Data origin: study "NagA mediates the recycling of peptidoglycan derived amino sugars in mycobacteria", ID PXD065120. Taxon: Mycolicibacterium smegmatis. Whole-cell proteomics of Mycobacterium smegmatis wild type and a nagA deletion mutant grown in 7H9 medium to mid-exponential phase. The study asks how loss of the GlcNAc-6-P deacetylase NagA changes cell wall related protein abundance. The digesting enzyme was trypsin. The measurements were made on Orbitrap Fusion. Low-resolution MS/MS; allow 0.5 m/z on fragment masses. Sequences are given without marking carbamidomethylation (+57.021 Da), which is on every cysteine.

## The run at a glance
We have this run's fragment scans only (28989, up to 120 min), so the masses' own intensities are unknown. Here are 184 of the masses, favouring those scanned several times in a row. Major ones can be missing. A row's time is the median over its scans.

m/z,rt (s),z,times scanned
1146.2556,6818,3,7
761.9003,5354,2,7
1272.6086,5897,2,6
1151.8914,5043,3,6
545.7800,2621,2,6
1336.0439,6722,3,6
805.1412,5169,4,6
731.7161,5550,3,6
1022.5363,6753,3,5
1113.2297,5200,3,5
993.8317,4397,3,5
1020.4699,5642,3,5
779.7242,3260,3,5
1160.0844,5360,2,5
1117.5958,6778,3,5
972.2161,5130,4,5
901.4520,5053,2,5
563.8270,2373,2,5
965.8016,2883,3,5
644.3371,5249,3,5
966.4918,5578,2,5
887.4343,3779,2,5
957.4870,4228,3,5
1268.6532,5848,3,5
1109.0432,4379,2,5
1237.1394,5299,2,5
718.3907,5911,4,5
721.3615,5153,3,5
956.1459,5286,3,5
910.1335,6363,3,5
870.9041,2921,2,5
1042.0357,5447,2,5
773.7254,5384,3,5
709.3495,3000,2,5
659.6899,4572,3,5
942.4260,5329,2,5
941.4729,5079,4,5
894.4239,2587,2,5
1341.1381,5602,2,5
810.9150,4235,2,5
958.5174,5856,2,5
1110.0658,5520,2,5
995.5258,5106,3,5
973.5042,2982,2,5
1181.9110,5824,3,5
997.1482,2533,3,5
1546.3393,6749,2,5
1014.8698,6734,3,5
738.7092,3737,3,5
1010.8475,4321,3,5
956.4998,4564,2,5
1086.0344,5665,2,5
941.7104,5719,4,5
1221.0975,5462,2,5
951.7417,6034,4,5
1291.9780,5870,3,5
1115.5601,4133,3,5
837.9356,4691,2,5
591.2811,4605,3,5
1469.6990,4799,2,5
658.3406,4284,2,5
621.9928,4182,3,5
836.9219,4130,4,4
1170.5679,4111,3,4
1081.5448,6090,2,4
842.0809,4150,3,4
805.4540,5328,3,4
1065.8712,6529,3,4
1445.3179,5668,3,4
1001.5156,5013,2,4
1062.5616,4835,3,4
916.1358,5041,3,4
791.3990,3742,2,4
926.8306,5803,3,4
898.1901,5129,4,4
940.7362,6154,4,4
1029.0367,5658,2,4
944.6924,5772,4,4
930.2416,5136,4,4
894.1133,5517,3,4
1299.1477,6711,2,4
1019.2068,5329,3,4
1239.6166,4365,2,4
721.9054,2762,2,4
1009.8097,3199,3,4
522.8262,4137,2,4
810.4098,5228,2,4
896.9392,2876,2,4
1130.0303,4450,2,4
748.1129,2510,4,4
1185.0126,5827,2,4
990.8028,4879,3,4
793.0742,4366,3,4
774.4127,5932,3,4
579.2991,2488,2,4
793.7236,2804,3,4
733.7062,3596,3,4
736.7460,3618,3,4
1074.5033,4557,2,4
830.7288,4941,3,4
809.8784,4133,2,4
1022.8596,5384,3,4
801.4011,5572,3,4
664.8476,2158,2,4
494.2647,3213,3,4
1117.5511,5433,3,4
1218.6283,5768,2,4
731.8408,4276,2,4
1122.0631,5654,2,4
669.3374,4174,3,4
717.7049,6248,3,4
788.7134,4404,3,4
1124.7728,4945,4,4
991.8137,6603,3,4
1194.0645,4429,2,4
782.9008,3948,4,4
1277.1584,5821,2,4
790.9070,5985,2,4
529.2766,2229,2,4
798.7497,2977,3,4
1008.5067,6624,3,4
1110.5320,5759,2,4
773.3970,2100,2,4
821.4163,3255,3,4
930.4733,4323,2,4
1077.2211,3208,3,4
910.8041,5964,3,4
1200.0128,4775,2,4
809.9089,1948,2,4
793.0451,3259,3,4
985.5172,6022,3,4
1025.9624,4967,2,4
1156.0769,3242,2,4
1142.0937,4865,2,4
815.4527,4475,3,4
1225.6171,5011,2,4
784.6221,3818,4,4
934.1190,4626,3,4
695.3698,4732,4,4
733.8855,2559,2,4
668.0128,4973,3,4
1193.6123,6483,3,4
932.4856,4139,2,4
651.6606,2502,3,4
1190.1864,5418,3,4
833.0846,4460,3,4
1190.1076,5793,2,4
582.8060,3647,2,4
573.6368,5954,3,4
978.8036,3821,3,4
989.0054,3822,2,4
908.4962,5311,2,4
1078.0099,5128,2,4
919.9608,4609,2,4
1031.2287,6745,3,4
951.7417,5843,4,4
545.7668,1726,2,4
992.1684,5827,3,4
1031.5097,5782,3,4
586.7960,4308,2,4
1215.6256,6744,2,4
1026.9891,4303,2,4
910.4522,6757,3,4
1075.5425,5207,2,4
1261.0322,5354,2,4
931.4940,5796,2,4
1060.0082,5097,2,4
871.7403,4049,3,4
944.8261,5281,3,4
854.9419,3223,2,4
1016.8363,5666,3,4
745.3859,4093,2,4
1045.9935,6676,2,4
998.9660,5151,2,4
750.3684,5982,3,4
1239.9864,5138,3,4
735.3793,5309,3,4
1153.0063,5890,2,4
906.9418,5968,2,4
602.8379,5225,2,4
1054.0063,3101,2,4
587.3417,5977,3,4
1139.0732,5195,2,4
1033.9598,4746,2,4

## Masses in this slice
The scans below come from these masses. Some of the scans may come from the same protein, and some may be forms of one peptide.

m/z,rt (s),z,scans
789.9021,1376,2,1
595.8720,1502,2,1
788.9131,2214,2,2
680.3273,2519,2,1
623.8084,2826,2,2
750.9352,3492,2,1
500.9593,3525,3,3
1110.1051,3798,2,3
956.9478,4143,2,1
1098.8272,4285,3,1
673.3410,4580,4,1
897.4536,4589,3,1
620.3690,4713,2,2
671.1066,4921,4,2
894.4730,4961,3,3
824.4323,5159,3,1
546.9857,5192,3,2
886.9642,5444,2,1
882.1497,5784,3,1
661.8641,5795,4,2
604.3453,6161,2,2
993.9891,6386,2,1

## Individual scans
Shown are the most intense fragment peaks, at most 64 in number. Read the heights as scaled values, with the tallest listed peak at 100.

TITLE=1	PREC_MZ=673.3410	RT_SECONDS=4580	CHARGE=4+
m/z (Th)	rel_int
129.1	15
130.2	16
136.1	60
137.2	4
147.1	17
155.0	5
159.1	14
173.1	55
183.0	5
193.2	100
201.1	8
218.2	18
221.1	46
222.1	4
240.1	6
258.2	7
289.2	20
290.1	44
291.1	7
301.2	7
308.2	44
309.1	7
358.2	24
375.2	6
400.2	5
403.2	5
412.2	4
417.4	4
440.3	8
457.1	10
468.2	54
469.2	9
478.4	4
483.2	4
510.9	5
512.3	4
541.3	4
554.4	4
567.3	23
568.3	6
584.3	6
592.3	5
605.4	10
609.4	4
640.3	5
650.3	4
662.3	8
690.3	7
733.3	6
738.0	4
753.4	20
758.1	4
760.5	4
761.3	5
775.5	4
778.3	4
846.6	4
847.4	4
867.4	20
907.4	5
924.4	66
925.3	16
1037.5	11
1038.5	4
Rank 1: RLGLPEDGFSHISTGGGASLEYLEGK
Est. probability: 0.90
Fragment matches: immonium Y 136.1, b4^2 221.1, a7 753.4, y1 147.1, y1-NH3 130.2, a1 or y1-H2O 129.1, b11^2 605.4, b4 440.3, y5-NH3 592.3, y5 609.4

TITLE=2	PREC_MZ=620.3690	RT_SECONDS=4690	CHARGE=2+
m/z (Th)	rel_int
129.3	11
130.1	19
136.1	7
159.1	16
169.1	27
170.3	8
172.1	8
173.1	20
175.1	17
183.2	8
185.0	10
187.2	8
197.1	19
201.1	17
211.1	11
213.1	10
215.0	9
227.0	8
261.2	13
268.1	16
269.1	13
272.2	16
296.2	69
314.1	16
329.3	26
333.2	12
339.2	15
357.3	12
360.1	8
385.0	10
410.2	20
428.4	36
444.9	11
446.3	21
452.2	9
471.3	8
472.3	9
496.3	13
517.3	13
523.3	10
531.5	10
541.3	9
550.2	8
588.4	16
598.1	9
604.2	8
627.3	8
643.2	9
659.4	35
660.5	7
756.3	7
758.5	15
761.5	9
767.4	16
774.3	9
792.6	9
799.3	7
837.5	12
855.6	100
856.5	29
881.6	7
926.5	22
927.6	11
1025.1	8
Rank 1: LSLAPVAAALGEK
Est. probability: 0.99
Fragment matches: y9 855.6, b3-H2O 296.2, y9^2 428.4, y7 659.4, y9 isotope 856.5, y10 926.5, y4 446.3, a2 173.1, y1-NH3 130.1, b2 201.1, b3 314.1, y6 588.4, y8 758.5, y5 517.3, y3 333.2, a4 357.3, y9-H2O 837.5, y10 isotope 927.6, b2-H2O 183.2, y7 isotope 660.5

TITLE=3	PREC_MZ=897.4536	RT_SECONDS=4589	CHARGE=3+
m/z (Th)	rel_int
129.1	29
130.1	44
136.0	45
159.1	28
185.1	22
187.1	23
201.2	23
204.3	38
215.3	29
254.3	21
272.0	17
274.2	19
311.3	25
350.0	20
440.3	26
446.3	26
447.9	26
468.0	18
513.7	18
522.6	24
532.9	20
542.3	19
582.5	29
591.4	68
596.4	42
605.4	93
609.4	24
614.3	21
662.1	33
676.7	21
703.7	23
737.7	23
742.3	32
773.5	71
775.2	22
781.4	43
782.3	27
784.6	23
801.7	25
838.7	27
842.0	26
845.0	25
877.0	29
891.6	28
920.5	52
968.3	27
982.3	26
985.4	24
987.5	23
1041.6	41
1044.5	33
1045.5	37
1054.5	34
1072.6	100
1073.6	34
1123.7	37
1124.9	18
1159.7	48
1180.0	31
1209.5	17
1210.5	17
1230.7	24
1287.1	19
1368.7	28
The same neutral mass as scan 1, in a different charge state and at about the same time. Recurring here: scan 1's b4, b11^2 and y5.
Rank 1: RLGLPEDGFSHISTGGGASLEYLEGK
Est. probability: 0.99
Fragment matches: b10 1072.6, b11^2 605.4, b19^2 920.5, immonium Y 136.0, b7 781.4, b21^2 1041.6, y2 204.3, y11 1123.7, b10 isotope 1073.6, b12^2 662.1, b23^2 1180.0, a1 or y1-H2O 129.1, b18^2 877.0, precursor-H2O^3 891.6, y14 1368.7, b7 isotope 782.3, y4 446.3, b4 440.3, b9 985.4, y5 609.4, b15^2 784.6, b19^3 614.3, b11 1209.5

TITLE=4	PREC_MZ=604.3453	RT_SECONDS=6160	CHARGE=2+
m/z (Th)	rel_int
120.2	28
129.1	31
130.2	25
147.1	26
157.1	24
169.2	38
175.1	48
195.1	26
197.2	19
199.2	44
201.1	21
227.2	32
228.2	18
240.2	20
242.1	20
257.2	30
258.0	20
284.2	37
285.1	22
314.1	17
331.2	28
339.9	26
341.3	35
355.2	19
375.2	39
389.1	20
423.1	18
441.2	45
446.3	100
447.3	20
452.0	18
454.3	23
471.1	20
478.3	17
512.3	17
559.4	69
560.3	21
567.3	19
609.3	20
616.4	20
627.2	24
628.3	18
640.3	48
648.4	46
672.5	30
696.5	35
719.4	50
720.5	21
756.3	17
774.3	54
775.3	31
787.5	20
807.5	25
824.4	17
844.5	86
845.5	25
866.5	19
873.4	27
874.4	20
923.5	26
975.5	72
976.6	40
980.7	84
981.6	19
Rank 1: GGLGGFAGLFALK
Est. probability: 0.99
Fragment matches: y10 980.7, y7 719.4, y6 648.4, y1-H2O 129.1, a4 257.2, immonium F 120.2, y3 331.2, y1 147.1, y9 923.5, y7 isotope 720.5, y2-H2O 242.1, b6-H2O 471.1, y8 866.5, y10 isotope 981.6, a5 or y3-NH3 314.1, y4 478.3

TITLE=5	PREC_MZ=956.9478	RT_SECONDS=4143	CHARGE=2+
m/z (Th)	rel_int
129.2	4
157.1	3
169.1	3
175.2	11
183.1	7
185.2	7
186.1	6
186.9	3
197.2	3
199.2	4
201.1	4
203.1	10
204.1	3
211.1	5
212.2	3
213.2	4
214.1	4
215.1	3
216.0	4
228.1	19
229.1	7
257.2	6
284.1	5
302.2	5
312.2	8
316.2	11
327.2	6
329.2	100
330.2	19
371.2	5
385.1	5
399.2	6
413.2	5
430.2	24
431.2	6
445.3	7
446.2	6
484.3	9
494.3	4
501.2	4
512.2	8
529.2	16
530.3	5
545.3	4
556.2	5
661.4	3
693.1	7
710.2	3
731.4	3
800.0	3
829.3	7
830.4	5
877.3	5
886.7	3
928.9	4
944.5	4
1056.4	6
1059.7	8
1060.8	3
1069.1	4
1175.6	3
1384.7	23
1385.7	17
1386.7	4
Rank 1: SDLNVPLDDDGNITDPGR
Est. probability: 0.99
Fragment matches: y3 329.2, b4 430.2, y13 1384.7, y13 isotope 1385.7, b5 529.2, b3 316.2, y1 175.2, b2 203.1, b5-NH3 512.2, y3-NH3 312.2, b2-H2O 185.2, b4 isotope 431.2, b4-NH3 413.2, y5 545.3, a5 501.2, y9 944.5, y1-H2O 157.1

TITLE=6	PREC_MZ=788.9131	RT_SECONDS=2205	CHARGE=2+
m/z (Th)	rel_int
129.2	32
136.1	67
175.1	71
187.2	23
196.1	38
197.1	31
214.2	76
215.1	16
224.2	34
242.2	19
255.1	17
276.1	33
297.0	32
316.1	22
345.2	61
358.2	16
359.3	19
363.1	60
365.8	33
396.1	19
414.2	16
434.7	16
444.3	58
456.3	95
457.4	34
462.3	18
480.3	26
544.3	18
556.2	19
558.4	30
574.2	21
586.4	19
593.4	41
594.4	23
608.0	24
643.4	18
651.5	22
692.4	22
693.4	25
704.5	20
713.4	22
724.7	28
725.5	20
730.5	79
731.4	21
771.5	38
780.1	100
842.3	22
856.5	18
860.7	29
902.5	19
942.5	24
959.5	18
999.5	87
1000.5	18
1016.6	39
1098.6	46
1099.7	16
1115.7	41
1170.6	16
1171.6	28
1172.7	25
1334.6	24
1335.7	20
Rank 1: GAFSVVGGGDSAAAVRR
Est. probability: 0.99
Fragment matches: precursor-H2O^2 780.1, y7 730.5, y1 175.1, b4-H2O 345.2, b4 363.1, b5-H2O 444.3, y12 1115.7, y11 1016.6, b3 276.1, b2 129.2, y12^2 558.4, y10^2 480.3, y10-NH3 942.5, y13^2 608.0, y14^2 651.5, y7-NH3 713.4, y7 isotope 731.4, y9 902.5, y10 959.5, y6 643.4, b6-NH3 544.3, b5 462.3

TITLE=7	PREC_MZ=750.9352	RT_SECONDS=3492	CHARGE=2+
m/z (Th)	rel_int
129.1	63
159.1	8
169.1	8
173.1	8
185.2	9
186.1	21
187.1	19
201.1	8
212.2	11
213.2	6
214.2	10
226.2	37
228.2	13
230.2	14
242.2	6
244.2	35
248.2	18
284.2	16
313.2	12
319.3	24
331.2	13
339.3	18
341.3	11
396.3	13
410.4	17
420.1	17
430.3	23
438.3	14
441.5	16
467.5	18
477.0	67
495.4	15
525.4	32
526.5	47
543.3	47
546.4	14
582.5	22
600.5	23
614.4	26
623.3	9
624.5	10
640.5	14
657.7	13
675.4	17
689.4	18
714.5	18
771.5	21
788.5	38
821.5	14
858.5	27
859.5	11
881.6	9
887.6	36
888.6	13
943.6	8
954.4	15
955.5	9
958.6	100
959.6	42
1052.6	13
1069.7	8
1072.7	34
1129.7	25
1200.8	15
Rank 1: VSDKLAVIENLATK
Est. probability: 0.99
Fragment matches: y9 958.6, y1-H2O 129.1, b5 543.3, y9 isotope 959.6, y7 788.5, y8 887.6, b5-H2O 525.4, b6 614.4, y3 319.3, b4 430.3, y11^2 600.5, y7-NH3 771.5, b2 187.1, y2 248.2, y6 675.4, b3-H2O 284.2, y2-H2O 230.2, y5 546.4, b10-NH3 1052.6, y8 isotope 888.6, b2-H2O 169.1, a2 159.1, b10 1069.7

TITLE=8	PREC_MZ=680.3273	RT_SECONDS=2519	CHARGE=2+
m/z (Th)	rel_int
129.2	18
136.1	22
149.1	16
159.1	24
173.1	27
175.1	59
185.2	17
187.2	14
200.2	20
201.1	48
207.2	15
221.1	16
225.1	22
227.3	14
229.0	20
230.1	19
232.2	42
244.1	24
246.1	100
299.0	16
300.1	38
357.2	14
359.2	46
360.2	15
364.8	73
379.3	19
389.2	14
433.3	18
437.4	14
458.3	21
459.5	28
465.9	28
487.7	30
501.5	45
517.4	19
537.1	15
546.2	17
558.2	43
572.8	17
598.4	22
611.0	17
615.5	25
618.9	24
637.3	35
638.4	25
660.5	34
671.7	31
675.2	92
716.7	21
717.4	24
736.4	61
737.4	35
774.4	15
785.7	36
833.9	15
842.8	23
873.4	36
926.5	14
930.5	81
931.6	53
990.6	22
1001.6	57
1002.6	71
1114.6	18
Rank 1: MNLAGHVEEFGR
Est. probability: 0.99
Fragment matches: b2 246.1, y8 930.5, y6 736.4, y1 175.1, y9 1001.6, y8 isotope 931.6, b3 359.2, y9^2 501.5, y2 232.2, y7 873.4, y6 isotope 737.4, y5 637.3, y8^2 465.9, b2-NH3 229.0, y3 379.3, y10 1114.6, b3 isotope 360.2, y7^2 437.4

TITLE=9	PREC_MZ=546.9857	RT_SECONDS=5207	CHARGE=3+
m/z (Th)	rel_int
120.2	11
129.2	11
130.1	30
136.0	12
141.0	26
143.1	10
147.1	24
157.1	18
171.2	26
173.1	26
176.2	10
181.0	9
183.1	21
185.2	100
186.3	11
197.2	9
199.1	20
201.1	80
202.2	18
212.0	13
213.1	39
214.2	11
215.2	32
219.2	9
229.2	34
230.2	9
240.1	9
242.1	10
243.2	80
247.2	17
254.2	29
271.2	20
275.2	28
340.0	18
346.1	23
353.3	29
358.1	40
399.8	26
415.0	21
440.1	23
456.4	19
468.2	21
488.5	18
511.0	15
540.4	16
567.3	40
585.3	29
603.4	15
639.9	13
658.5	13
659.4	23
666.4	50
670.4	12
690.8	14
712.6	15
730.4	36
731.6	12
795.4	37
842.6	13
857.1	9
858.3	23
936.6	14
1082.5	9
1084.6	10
Rank 1: VIASVPTLQALAEAGAK
Est. probability: 0.99
Fragment matches: a2 185.2, y2-NH3 201.1, b6 567.3, b2 213.1, y8 730.4, y1-NH3 130.1, y12^2 585.3, y3 275.2, y1 147.1, y7 659.4, y4 346.1, y8 isotope 731.6

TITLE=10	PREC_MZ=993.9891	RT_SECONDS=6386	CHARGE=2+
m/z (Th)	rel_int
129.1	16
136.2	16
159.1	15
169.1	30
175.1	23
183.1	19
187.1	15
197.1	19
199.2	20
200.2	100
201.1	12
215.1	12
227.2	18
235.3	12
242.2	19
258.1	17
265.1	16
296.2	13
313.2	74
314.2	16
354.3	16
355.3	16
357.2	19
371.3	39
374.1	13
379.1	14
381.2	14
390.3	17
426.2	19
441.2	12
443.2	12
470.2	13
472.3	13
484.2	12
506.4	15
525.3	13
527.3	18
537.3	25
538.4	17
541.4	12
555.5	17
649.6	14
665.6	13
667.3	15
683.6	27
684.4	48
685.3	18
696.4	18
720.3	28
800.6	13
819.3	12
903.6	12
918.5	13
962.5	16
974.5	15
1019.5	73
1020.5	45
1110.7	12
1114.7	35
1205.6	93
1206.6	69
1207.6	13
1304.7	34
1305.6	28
Rank 1: AQLLQEVWGYDFFGGTR
Est. probability: 0.99
Fragment matches: b2 200.2, y10 1205.6, b3 313.2, y9 1019.5, y10 isotope 1206.6, y6 684.4, y9 isotope 1020.5, y11 1304.7, y11 isotope 1305.6, y5 537.3, y1 175.1, b4 426.2, b2-NH3 183.1, y6 isotope 685.3, y4 390.3, immonium Y 136.2, y8 962.5, immonium W 159.1, b3-NH3 296.2

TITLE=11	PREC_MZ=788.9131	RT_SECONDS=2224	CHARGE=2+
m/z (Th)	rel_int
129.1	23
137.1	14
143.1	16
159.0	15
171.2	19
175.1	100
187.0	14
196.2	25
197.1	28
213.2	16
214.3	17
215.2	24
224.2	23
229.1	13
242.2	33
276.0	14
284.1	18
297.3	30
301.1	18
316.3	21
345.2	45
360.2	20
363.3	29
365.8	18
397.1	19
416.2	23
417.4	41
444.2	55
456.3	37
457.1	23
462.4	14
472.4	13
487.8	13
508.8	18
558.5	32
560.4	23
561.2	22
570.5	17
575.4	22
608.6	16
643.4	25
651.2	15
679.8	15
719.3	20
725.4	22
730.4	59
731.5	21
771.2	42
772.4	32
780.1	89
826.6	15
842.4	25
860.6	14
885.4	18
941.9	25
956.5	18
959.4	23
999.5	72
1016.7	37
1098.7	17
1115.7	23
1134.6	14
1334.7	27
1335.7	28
Same precursor as scan 6 and at about the same time. Recurring here: that scan's b5, y1, y6, y7, y10, y11, y12 and y12^2.
Rank 1: GAFSVVGGGDSAAAVRR
Est. probability: 0.99
Fragment matches: y1 175.1, precursor-H2O^2 780.1, y7 730.4, b5-H2O 444.2, b4-H2O 345.2, y11 1016.7, y12^2 558.5, b4 363.3, y6 643.4, y10 959.4, b2 129.1, y12 1115.7, y7 isotope 731.5, y9-NH3 885.4, y11^2 508.8, b3 276.0, b5 462.4

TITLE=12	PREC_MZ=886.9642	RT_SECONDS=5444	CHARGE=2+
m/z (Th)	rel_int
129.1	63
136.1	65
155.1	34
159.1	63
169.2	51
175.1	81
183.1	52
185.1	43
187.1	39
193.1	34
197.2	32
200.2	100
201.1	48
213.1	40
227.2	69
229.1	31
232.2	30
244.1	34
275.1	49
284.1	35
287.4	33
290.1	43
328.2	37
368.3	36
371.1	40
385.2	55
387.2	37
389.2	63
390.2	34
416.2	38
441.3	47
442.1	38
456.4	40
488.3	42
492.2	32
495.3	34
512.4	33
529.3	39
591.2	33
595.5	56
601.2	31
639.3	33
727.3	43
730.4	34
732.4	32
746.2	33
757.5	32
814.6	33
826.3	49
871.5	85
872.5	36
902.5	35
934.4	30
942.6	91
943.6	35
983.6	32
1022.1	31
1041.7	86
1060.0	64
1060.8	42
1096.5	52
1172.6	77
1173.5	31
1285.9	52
Rank 1: SGEDVLMVAGSTGLAPLR
Est. probability: 0.99
Fragment matches: y10 942.6, y11 1041.7, y9 871.5, y1 175.1, y12 1172.6, b4 389.2, y3 385.2, y13 1285.9, y7 727.3, b5 488.3, b4-H2O 371.1, y4 456.4, y9 isotope 872.5, y10 isotope 943.6, b9 902.5, y8 814.6, b7 732.4, y12 isotope 1173.5, b6 601.2

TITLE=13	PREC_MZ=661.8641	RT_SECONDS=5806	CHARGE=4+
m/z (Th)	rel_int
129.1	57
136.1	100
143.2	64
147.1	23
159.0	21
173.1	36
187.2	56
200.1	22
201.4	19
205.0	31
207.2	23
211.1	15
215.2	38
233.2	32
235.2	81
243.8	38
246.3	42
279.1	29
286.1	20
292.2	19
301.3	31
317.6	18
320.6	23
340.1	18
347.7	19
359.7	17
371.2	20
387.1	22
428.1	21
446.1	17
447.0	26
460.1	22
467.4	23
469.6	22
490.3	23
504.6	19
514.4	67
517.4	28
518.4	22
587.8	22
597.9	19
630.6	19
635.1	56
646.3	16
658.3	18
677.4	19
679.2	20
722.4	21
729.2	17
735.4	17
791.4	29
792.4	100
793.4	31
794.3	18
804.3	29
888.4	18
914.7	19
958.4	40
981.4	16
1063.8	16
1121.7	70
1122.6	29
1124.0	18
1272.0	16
Rank 1: KQASVYDVATLLPHYAGTLVAAEVK
Est. probability: 0.99
Fragment matches: b7 792.4, immonium Y 136.1, y11 1121.7, b5 514.4, y1-H2O or b2^2 129.1, y2 246.3, y10 or b18^2 958.4, b7 isotope 793.4, y11 isotope 1122.6, y5 517.4, y1 147.1, b6 677.4, y4 or b8^2 446.1, y14^2 735.4

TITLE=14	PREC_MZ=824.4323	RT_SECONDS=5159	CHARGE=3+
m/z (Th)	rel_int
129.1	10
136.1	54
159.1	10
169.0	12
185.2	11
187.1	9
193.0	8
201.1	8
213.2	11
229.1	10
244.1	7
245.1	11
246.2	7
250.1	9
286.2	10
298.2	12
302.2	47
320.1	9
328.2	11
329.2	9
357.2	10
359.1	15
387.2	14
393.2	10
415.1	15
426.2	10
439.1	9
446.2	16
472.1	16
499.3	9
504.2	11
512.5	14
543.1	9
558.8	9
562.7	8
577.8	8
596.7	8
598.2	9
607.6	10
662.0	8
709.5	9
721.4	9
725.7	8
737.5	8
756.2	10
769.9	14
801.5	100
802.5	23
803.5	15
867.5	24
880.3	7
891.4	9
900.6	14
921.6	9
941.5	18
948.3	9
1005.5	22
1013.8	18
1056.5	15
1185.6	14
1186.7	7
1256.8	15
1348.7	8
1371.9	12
Rank 1: VRPGDVIIAMASSGLHSNGYSLAR
Est. probability: 0.90
Fragment matches: immonium Y 136.1, y8 867.5, b20^2 1013.8, y4 446.2, y3 359.1, b4-NH3 393.2, y2-NH3 229.1, b9 921.6, b7 737.5, y13 1348.7

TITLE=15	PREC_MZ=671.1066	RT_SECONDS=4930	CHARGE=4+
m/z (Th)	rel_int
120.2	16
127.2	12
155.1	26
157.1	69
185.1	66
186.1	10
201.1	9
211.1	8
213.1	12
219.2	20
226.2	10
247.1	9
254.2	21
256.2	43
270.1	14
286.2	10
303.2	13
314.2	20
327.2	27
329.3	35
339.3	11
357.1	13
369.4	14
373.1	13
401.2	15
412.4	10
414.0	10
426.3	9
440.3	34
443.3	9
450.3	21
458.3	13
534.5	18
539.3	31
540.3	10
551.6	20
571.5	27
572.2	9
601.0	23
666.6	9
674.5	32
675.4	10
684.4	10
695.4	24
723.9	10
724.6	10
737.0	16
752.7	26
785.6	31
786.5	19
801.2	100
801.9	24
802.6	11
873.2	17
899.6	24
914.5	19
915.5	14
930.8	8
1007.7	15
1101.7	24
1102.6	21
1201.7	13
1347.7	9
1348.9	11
Rank 1: ALAALVEGPDGSPGVFVSDGFGVVHRK
Est. probability: 0.99
Fragment matches: y15^2 801.2, a2 157.1, b2 185.1, b3 256.2, y3 or b5 440.3, y12^2 674.5, y4 or b6 539.3, b4 327.2, y14^2 752.7, y8 899.6, y6 695.4, y10 1101.7, y11^2 601.0, y10 isotope 1102.6, y8^2 450.3, y15^3 534.5, y17^2 873.2, immonium F 120.2, y20^2 1007.7, y2 303.2, y2-NH3 286.2, y13^2 723.9, y12 1347.7, y18^2 930.8

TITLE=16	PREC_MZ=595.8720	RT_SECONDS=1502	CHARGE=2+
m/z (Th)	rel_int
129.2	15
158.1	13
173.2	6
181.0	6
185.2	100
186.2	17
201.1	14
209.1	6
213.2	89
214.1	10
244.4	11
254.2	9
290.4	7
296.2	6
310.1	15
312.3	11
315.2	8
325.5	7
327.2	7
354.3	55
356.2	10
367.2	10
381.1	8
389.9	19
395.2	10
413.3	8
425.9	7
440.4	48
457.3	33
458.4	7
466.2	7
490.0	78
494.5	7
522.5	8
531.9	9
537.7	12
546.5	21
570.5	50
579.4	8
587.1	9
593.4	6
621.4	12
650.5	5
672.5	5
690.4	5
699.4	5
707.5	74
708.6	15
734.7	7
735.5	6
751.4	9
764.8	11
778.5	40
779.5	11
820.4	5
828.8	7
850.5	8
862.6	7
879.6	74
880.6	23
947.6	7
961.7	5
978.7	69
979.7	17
Rank 1: VIVTAHLGRPK
Est. probability: 0.99
Fragment matches: a2 185.2, b2 213.2, y9^2 490.0, y6 707.5, y8 879.6, y9 978.7, y6^2 354.3, y5 570.5, y8^2 440.4, y7 778.5, y4 457.3, y8 isotope 880.6, y10^2 546.5, y7^2 389.9, y9 isotope 979.7, y1-H2O 129.2, y6 isotope 708.6, b6 621.4, b3 312.3, y2 244.4, y7 isotope 779.5, precursor-H2O^2 587.1, b4 413.3, b9 947.6, y4 isotope 458.4, b7 734.7, y8-NH3 862.6, a6 593.4, y6-NH3 690.4, y9-NH3 961.7

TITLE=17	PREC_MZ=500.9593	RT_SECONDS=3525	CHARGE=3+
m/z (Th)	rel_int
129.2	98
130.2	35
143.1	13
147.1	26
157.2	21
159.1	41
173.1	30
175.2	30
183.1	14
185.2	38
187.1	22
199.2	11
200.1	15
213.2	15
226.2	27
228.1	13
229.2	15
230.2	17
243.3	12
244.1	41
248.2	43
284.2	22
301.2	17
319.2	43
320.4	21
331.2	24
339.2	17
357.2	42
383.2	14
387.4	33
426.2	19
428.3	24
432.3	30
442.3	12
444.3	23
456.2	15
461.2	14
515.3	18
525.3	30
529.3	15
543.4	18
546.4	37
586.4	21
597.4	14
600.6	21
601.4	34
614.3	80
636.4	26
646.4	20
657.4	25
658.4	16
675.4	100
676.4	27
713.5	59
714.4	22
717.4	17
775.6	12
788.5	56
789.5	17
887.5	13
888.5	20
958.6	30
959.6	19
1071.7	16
The same neutral mass as scan 7, in a different charge state. Shared peaks include scan 7's y2, y3, y5, y6, y7, y8, y9 and y11^2.
Rank 1: VSDKLAVIENLATK
Est. probability: 0.99
Fragment matches: y6 675.4, y1-H2O 129.2, b6 614.3, b7 713.5, y7 788.5, y2 248.2, y3 319.2, b7^2 357.2, a2 159.1, y5 546.4, b5-H2O 525.3, y9 958.6, y4 432.3, y6 isotope 676.4, y1 147.1, y6-H2O 657.4, y8^2 444.3, b2 187.1, b7 isotope 714.4, b3-H2O 284.2, y11^2 600.6, y9 isotope 959.6, a5 515.3, b5 543.4, y2-H2O 230.2, y7 isotope 789.5, y10 1071.7, y5-NH3 529.3, b6-NH3 597.4, y8 887.5

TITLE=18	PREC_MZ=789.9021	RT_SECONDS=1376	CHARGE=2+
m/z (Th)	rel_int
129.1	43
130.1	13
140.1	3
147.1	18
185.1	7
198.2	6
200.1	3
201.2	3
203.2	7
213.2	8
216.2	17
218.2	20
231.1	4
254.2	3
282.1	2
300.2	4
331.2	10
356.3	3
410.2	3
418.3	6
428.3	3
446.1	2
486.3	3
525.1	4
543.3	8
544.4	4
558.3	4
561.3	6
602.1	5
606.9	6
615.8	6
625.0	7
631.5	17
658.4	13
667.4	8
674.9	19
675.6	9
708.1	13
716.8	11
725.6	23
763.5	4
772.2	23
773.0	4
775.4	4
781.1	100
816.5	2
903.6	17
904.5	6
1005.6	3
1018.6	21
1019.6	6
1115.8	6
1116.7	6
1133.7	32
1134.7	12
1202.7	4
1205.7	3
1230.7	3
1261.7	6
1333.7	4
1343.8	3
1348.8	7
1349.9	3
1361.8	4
Rank 1: ETSKDDSERLSLAK
Est. probability: 0.99
Fragment matches: precursor-H2O^2 781.1, y1-H2O 129.1, y10 1133.7, y13^2 725.6, y9 1018.6, y2 218.2, y12^2 674.9, y1 147.1, y8 903.6, y11^2 631.5, b13-H2O^2 708.1, b6-H2O 658.4, y10 isotope 1134.7, y3 331.2, b5-H2O 543.3, b2-H2O 213.2, y12 1348.8, a2 203.2, y9 isotope 1019.6, y11 1261.7, b5 561.3, y8 isotope 904.5, b7 763.5, a12 1333.7, b2 231.1, b12 1361.8, b3-H2O 300.2, b5-H2O isotope 544.4, b4-H2O 428.3, y2-NH3 201.2, y12 isotope 1349.9, y2-H2O 200.1, b11-H2O 1230.7, b12-H2O 1343.8, b4 446.1, y7 816.5

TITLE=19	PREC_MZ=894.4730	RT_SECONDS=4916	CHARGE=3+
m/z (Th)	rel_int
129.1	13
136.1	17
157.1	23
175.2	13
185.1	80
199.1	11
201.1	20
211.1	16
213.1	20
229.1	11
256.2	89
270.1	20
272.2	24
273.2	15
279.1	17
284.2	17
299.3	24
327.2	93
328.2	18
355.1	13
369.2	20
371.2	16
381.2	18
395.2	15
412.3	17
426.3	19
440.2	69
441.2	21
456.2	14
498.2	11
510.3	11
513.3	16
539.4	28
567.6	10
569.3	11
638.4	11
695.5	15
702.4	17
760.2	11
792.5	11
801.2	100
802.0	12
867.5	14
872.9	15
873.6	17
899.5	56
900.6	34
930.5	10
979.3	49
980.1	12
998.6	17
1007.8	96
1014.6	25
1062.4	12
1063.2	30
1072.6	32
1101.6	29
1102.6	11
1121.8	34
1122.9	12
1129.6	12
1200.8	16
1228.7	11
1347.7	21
The same neutral mass as scan 15, in a different charge state and at about the same time. Shared peaks include scan 15's y6, y8, y10, y12, y15^2, y17^2, y18^2 and y20^2.
Rank 1: ALAALVEGPDGSPGVFVSDGFGVVHRK
Est. probability: 0.99
Fragment matches: y15^2 801.2, y20^2 1007.8, b4 327.2, b3 256.2, b2 185.1, y3 or b5 440.2, y8 899.5, y19^2 979.3, y22^2 or b24^2 1121.8, y8 isotope 900.6, b23-H2O^2 or y21-H2O^2 1063.2, y10 1101.6, y4 or b6 539.4, y9 1014.6, a2 157.1, y12 1347.7, y20-H2O^2 998.6, a5 412.3, y11 1200.8, y17^2 872.9, y6 695.5, y1-H2O 129.1, y5 638.4, y10 isotope 1102.6, y18^2 930.5

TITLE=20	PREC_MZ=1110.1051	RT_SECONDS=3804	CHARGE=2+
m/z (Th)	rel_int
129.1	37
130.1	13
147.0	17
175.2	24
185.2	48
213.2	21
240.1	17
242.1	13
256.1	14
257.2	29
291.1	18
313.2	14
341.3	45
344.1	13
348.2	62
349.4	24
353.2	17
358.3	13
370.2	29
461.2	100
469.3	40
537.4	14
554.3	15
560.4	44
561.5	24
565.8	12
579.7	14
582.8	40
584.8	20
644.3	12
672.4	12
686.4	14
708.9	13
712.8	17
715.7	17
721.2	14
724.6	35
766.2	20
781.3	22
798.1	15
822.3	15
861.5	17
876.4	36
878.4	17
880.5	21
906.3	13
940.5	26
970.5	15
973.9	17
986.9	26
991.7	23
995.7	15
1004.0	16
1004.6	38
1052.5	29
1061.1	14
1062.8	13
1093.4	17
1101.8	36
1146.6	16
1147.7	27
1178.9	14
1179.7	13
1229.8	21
Rank 1: VLQQLTSSTDRPYAVVLGGSK
Est. probability: 0.99
Fragment matches: y5 461.2, y4 348.2, a2 185.2, b3 341.3, y6 560.4, b4 469.3, y1-H2O 129.1, y17^2 876.4, b11 1229.8, b2 213.2, y3 291.1, y1 147.0, y11 1146.6, a3 313.2

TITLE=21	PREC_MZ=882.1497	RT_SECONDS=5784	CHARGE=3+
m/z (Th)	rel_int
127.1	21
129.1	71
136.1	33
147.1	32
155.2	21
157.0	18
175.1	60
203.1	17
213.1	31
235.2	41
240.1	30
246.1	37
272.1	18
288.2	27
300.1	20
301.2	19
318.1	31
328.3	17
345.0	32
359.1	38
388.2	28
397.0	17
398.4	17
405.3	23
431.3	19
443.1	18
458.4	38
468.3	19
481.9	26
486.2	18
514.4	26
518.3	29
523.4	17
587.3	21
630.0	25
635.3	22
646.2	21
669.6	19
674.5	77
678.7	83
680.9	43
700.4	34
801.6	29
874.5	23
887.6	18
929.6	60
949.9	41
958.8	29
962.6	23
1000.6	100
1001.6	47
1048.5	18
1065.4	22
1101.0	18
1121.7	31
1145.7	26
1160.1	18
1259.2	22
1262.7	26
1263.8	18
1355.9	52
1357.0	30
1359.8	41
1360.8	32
The same neutral mass as scan 13, in a different charge state and at about the same time. The peaks in common include that scan's b5, y1, y2 and y11.
Rank 1: KQASVYDVATLLPHYAGTLVAAEVK
Est. probability: 0.99
Fragment matches: y13^2 678.7, y1-H2O or b2^2 129.1, y13 1355.9, y2 246.1, immonium Y 136.1, y1 147.1, y11 1121.7, b2-NH3 240.1, y13 isotope 1357.0, b18^2 or y10 958.8, b5 514.4, b9^2 481.9, y12^2 630.0, b9 962.6, b8-NH3 874.5, y9 887.6, a5 486.2, b3 328.3, b7^2 397.0

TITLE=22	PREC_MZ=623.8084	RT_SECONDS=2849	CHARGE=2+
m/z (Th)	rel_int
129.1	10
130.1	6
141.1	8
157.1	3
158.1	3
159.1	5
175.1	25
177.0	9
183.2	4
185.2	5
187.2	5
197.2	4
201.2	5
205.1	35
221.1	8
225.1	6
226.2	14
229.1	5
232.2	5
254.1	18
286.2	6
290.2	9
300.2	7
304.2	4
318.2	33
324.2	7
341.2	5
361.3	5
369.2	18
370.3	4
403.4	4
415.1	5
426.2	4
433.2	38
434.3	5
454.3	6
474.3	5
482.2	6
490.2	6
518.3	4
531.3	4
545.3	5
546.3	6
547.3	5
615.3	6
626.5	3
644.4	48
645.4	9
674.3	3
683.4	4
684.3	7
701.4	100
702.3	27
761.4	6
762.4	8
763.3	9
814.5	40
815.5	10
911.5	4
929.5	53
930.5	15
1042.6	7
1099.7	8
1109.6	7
Rank 1: M(+15.99)GLDIGPGSVER
Est. probability: 0.99
Fragment matches: y7 701.4, y9 929.5, y6 644.4, y8 814.5, b4 433.2, b2 205.1, b3 318.2, y7 isotope 702.3, y1 175.1, y9 isotope 930.5, y8 isotope 815.5, a3 290.2, y6 isotope 645.4, a2 177.0, y11 1099.7, y7-NH3 684.3, y10 1042.6, b3-H2O 300.2, y2-H2O 286.2, y4 490.2, b5 546.3, b4-H2O 415.1, b4 isotope 434.3, y5 547.3, b2-H2O 187.2, y9-H2O 911.5, a5 518.3, y2 304.2, y3 403.4, y1-H2O 157.1

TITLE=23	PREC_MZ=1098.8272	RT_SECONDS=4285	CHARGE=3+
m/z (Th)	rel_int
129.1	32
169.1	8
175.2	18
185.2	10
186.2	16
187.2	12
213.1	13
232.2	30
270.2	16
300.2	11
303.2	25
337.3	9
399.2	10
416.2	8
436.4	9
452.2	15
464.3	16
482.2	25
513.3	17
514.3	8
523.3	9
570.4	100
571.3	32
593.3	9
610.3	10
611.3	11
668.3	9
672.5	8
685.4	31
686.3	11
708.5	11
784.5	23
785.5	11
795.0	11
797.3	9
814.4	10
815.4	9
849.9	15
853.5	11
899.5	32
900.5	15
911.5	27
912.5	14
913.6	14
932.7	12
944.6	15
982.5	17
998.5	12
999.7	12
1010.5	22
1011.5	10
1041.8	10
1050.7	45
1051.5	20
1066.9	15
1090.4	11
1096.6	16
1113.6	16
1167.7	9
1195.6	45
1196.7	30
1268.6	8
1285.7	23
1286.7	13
Rank 1: GKPPAADASGEDVPDGPDEGFGDDVDVDGPLAGR
Est. probability: 0.99
Fragment matches: y6 570.4, y21^2 1050.7, b13 1195.6, y9 899.5, y6 isotope 571.3, y7 685.4, y2 232.2, b13 isotope 1196.7, y3 303.2, y8 784.5, y13 1285.7, y1 175.2, y5 513.3, b12 or y11-NH3 1096.6, b2 186.2, y11 1113.6, y19^2 944.6, y9 isotope 900.5, y13 isotope 1286.7, y10 998.5, y8 isotope 785.5, b8 708.5, y7 isotope 686.3, b2-NH3 169.1, y4 416.2, y13-NH3 1268.6

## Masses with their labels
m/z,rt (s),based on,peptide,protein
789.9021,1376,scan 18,ETSKDDSERLSLAK,pgk
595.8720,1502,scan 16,VIVTAHLGRPK,pgk
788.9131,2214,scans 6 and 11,GAFSVVGGGDSAAAVRR,pgk
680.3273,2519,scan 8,MNLAGHVEEFGR,purM
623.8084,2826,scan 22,M(+15.99)GLDIGPGSVER,pgk
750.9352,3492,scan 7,VSDKLAVIENLATK,pgk
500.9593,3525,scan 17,VSDKLAVIENLATK,pgk
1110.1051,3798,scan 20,VLQQLTSSTDRPYAVVLGGSK,pgk
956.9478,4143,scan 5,SDLNVPLDDDGNITDPGR,pgk
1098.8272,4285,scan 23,GKPPAADASGEDVPDGPDEGFGDDVDVDGPLAGR,Transcriptional regulatory protein glnR (I7GEU0)
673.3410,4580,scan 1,RLGLPEDGFSHISTGGGASLEYLEGK,pgk
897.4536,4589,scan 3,RLGLPEDGFSHISTGGGASLEYLEGK,pgk
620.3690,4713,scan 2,LSLAPVAAALGEK,pgk
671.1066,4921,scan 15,ALAALVEGPDGSPGVFVSDGFGVVHRK,pgk
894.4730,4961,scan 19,ALAALVEGPDGSPGVFVSDGFGVVHRK,pgk
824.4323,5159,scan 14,VRPGDVIIAMASSGLHSNGYSLAR,purM
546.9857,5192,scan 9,VIASVPTLQALAEAGAK,pgk
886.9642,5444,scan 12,SGEDVLMVAGSTGLAPLR,nitric oxide dioxygenase (I7FWV3)
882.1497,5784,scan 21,KQASVYDVATLLPHYAGTLVAAEVK,pgk
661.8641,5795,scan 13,KQASVYDVATLLPHYAGTLVAAEVK,pgk
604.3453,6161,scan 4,GGLGGFAGLFALK,purM
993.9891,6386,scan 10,AQLLQEVWGYDFFGGTR,Transcriptional regulatory protein glnR (I7GEU0)

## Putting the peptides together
- Scans 1, 2, 3, 5, 6, 7, 9, 11, 13, 15, 16, 17, 18, 19, 20, 21 and 22: 12 peptides of Phosphoglycerate kinase (pgk, A0QWW3). These scans cover residues 23-68, 75-87, 127-226, 303-314 and 357-398 of its 408 residues.
- Scans 4, 8 and 14: 3 peptides of Phosphoribosylformylglycinamidine cyclo-ligase (purM, A0R4D8). These scans cover residues 46-58, 181-204 and 213-224 of its 360 residues.
- Scans 10 and 23: 2 peptides of Transcriptional regulatory protein glnR (MSMEI_5631, I7GEU0). These scans cover residues 172-188 and 225-258 of its 262 residues.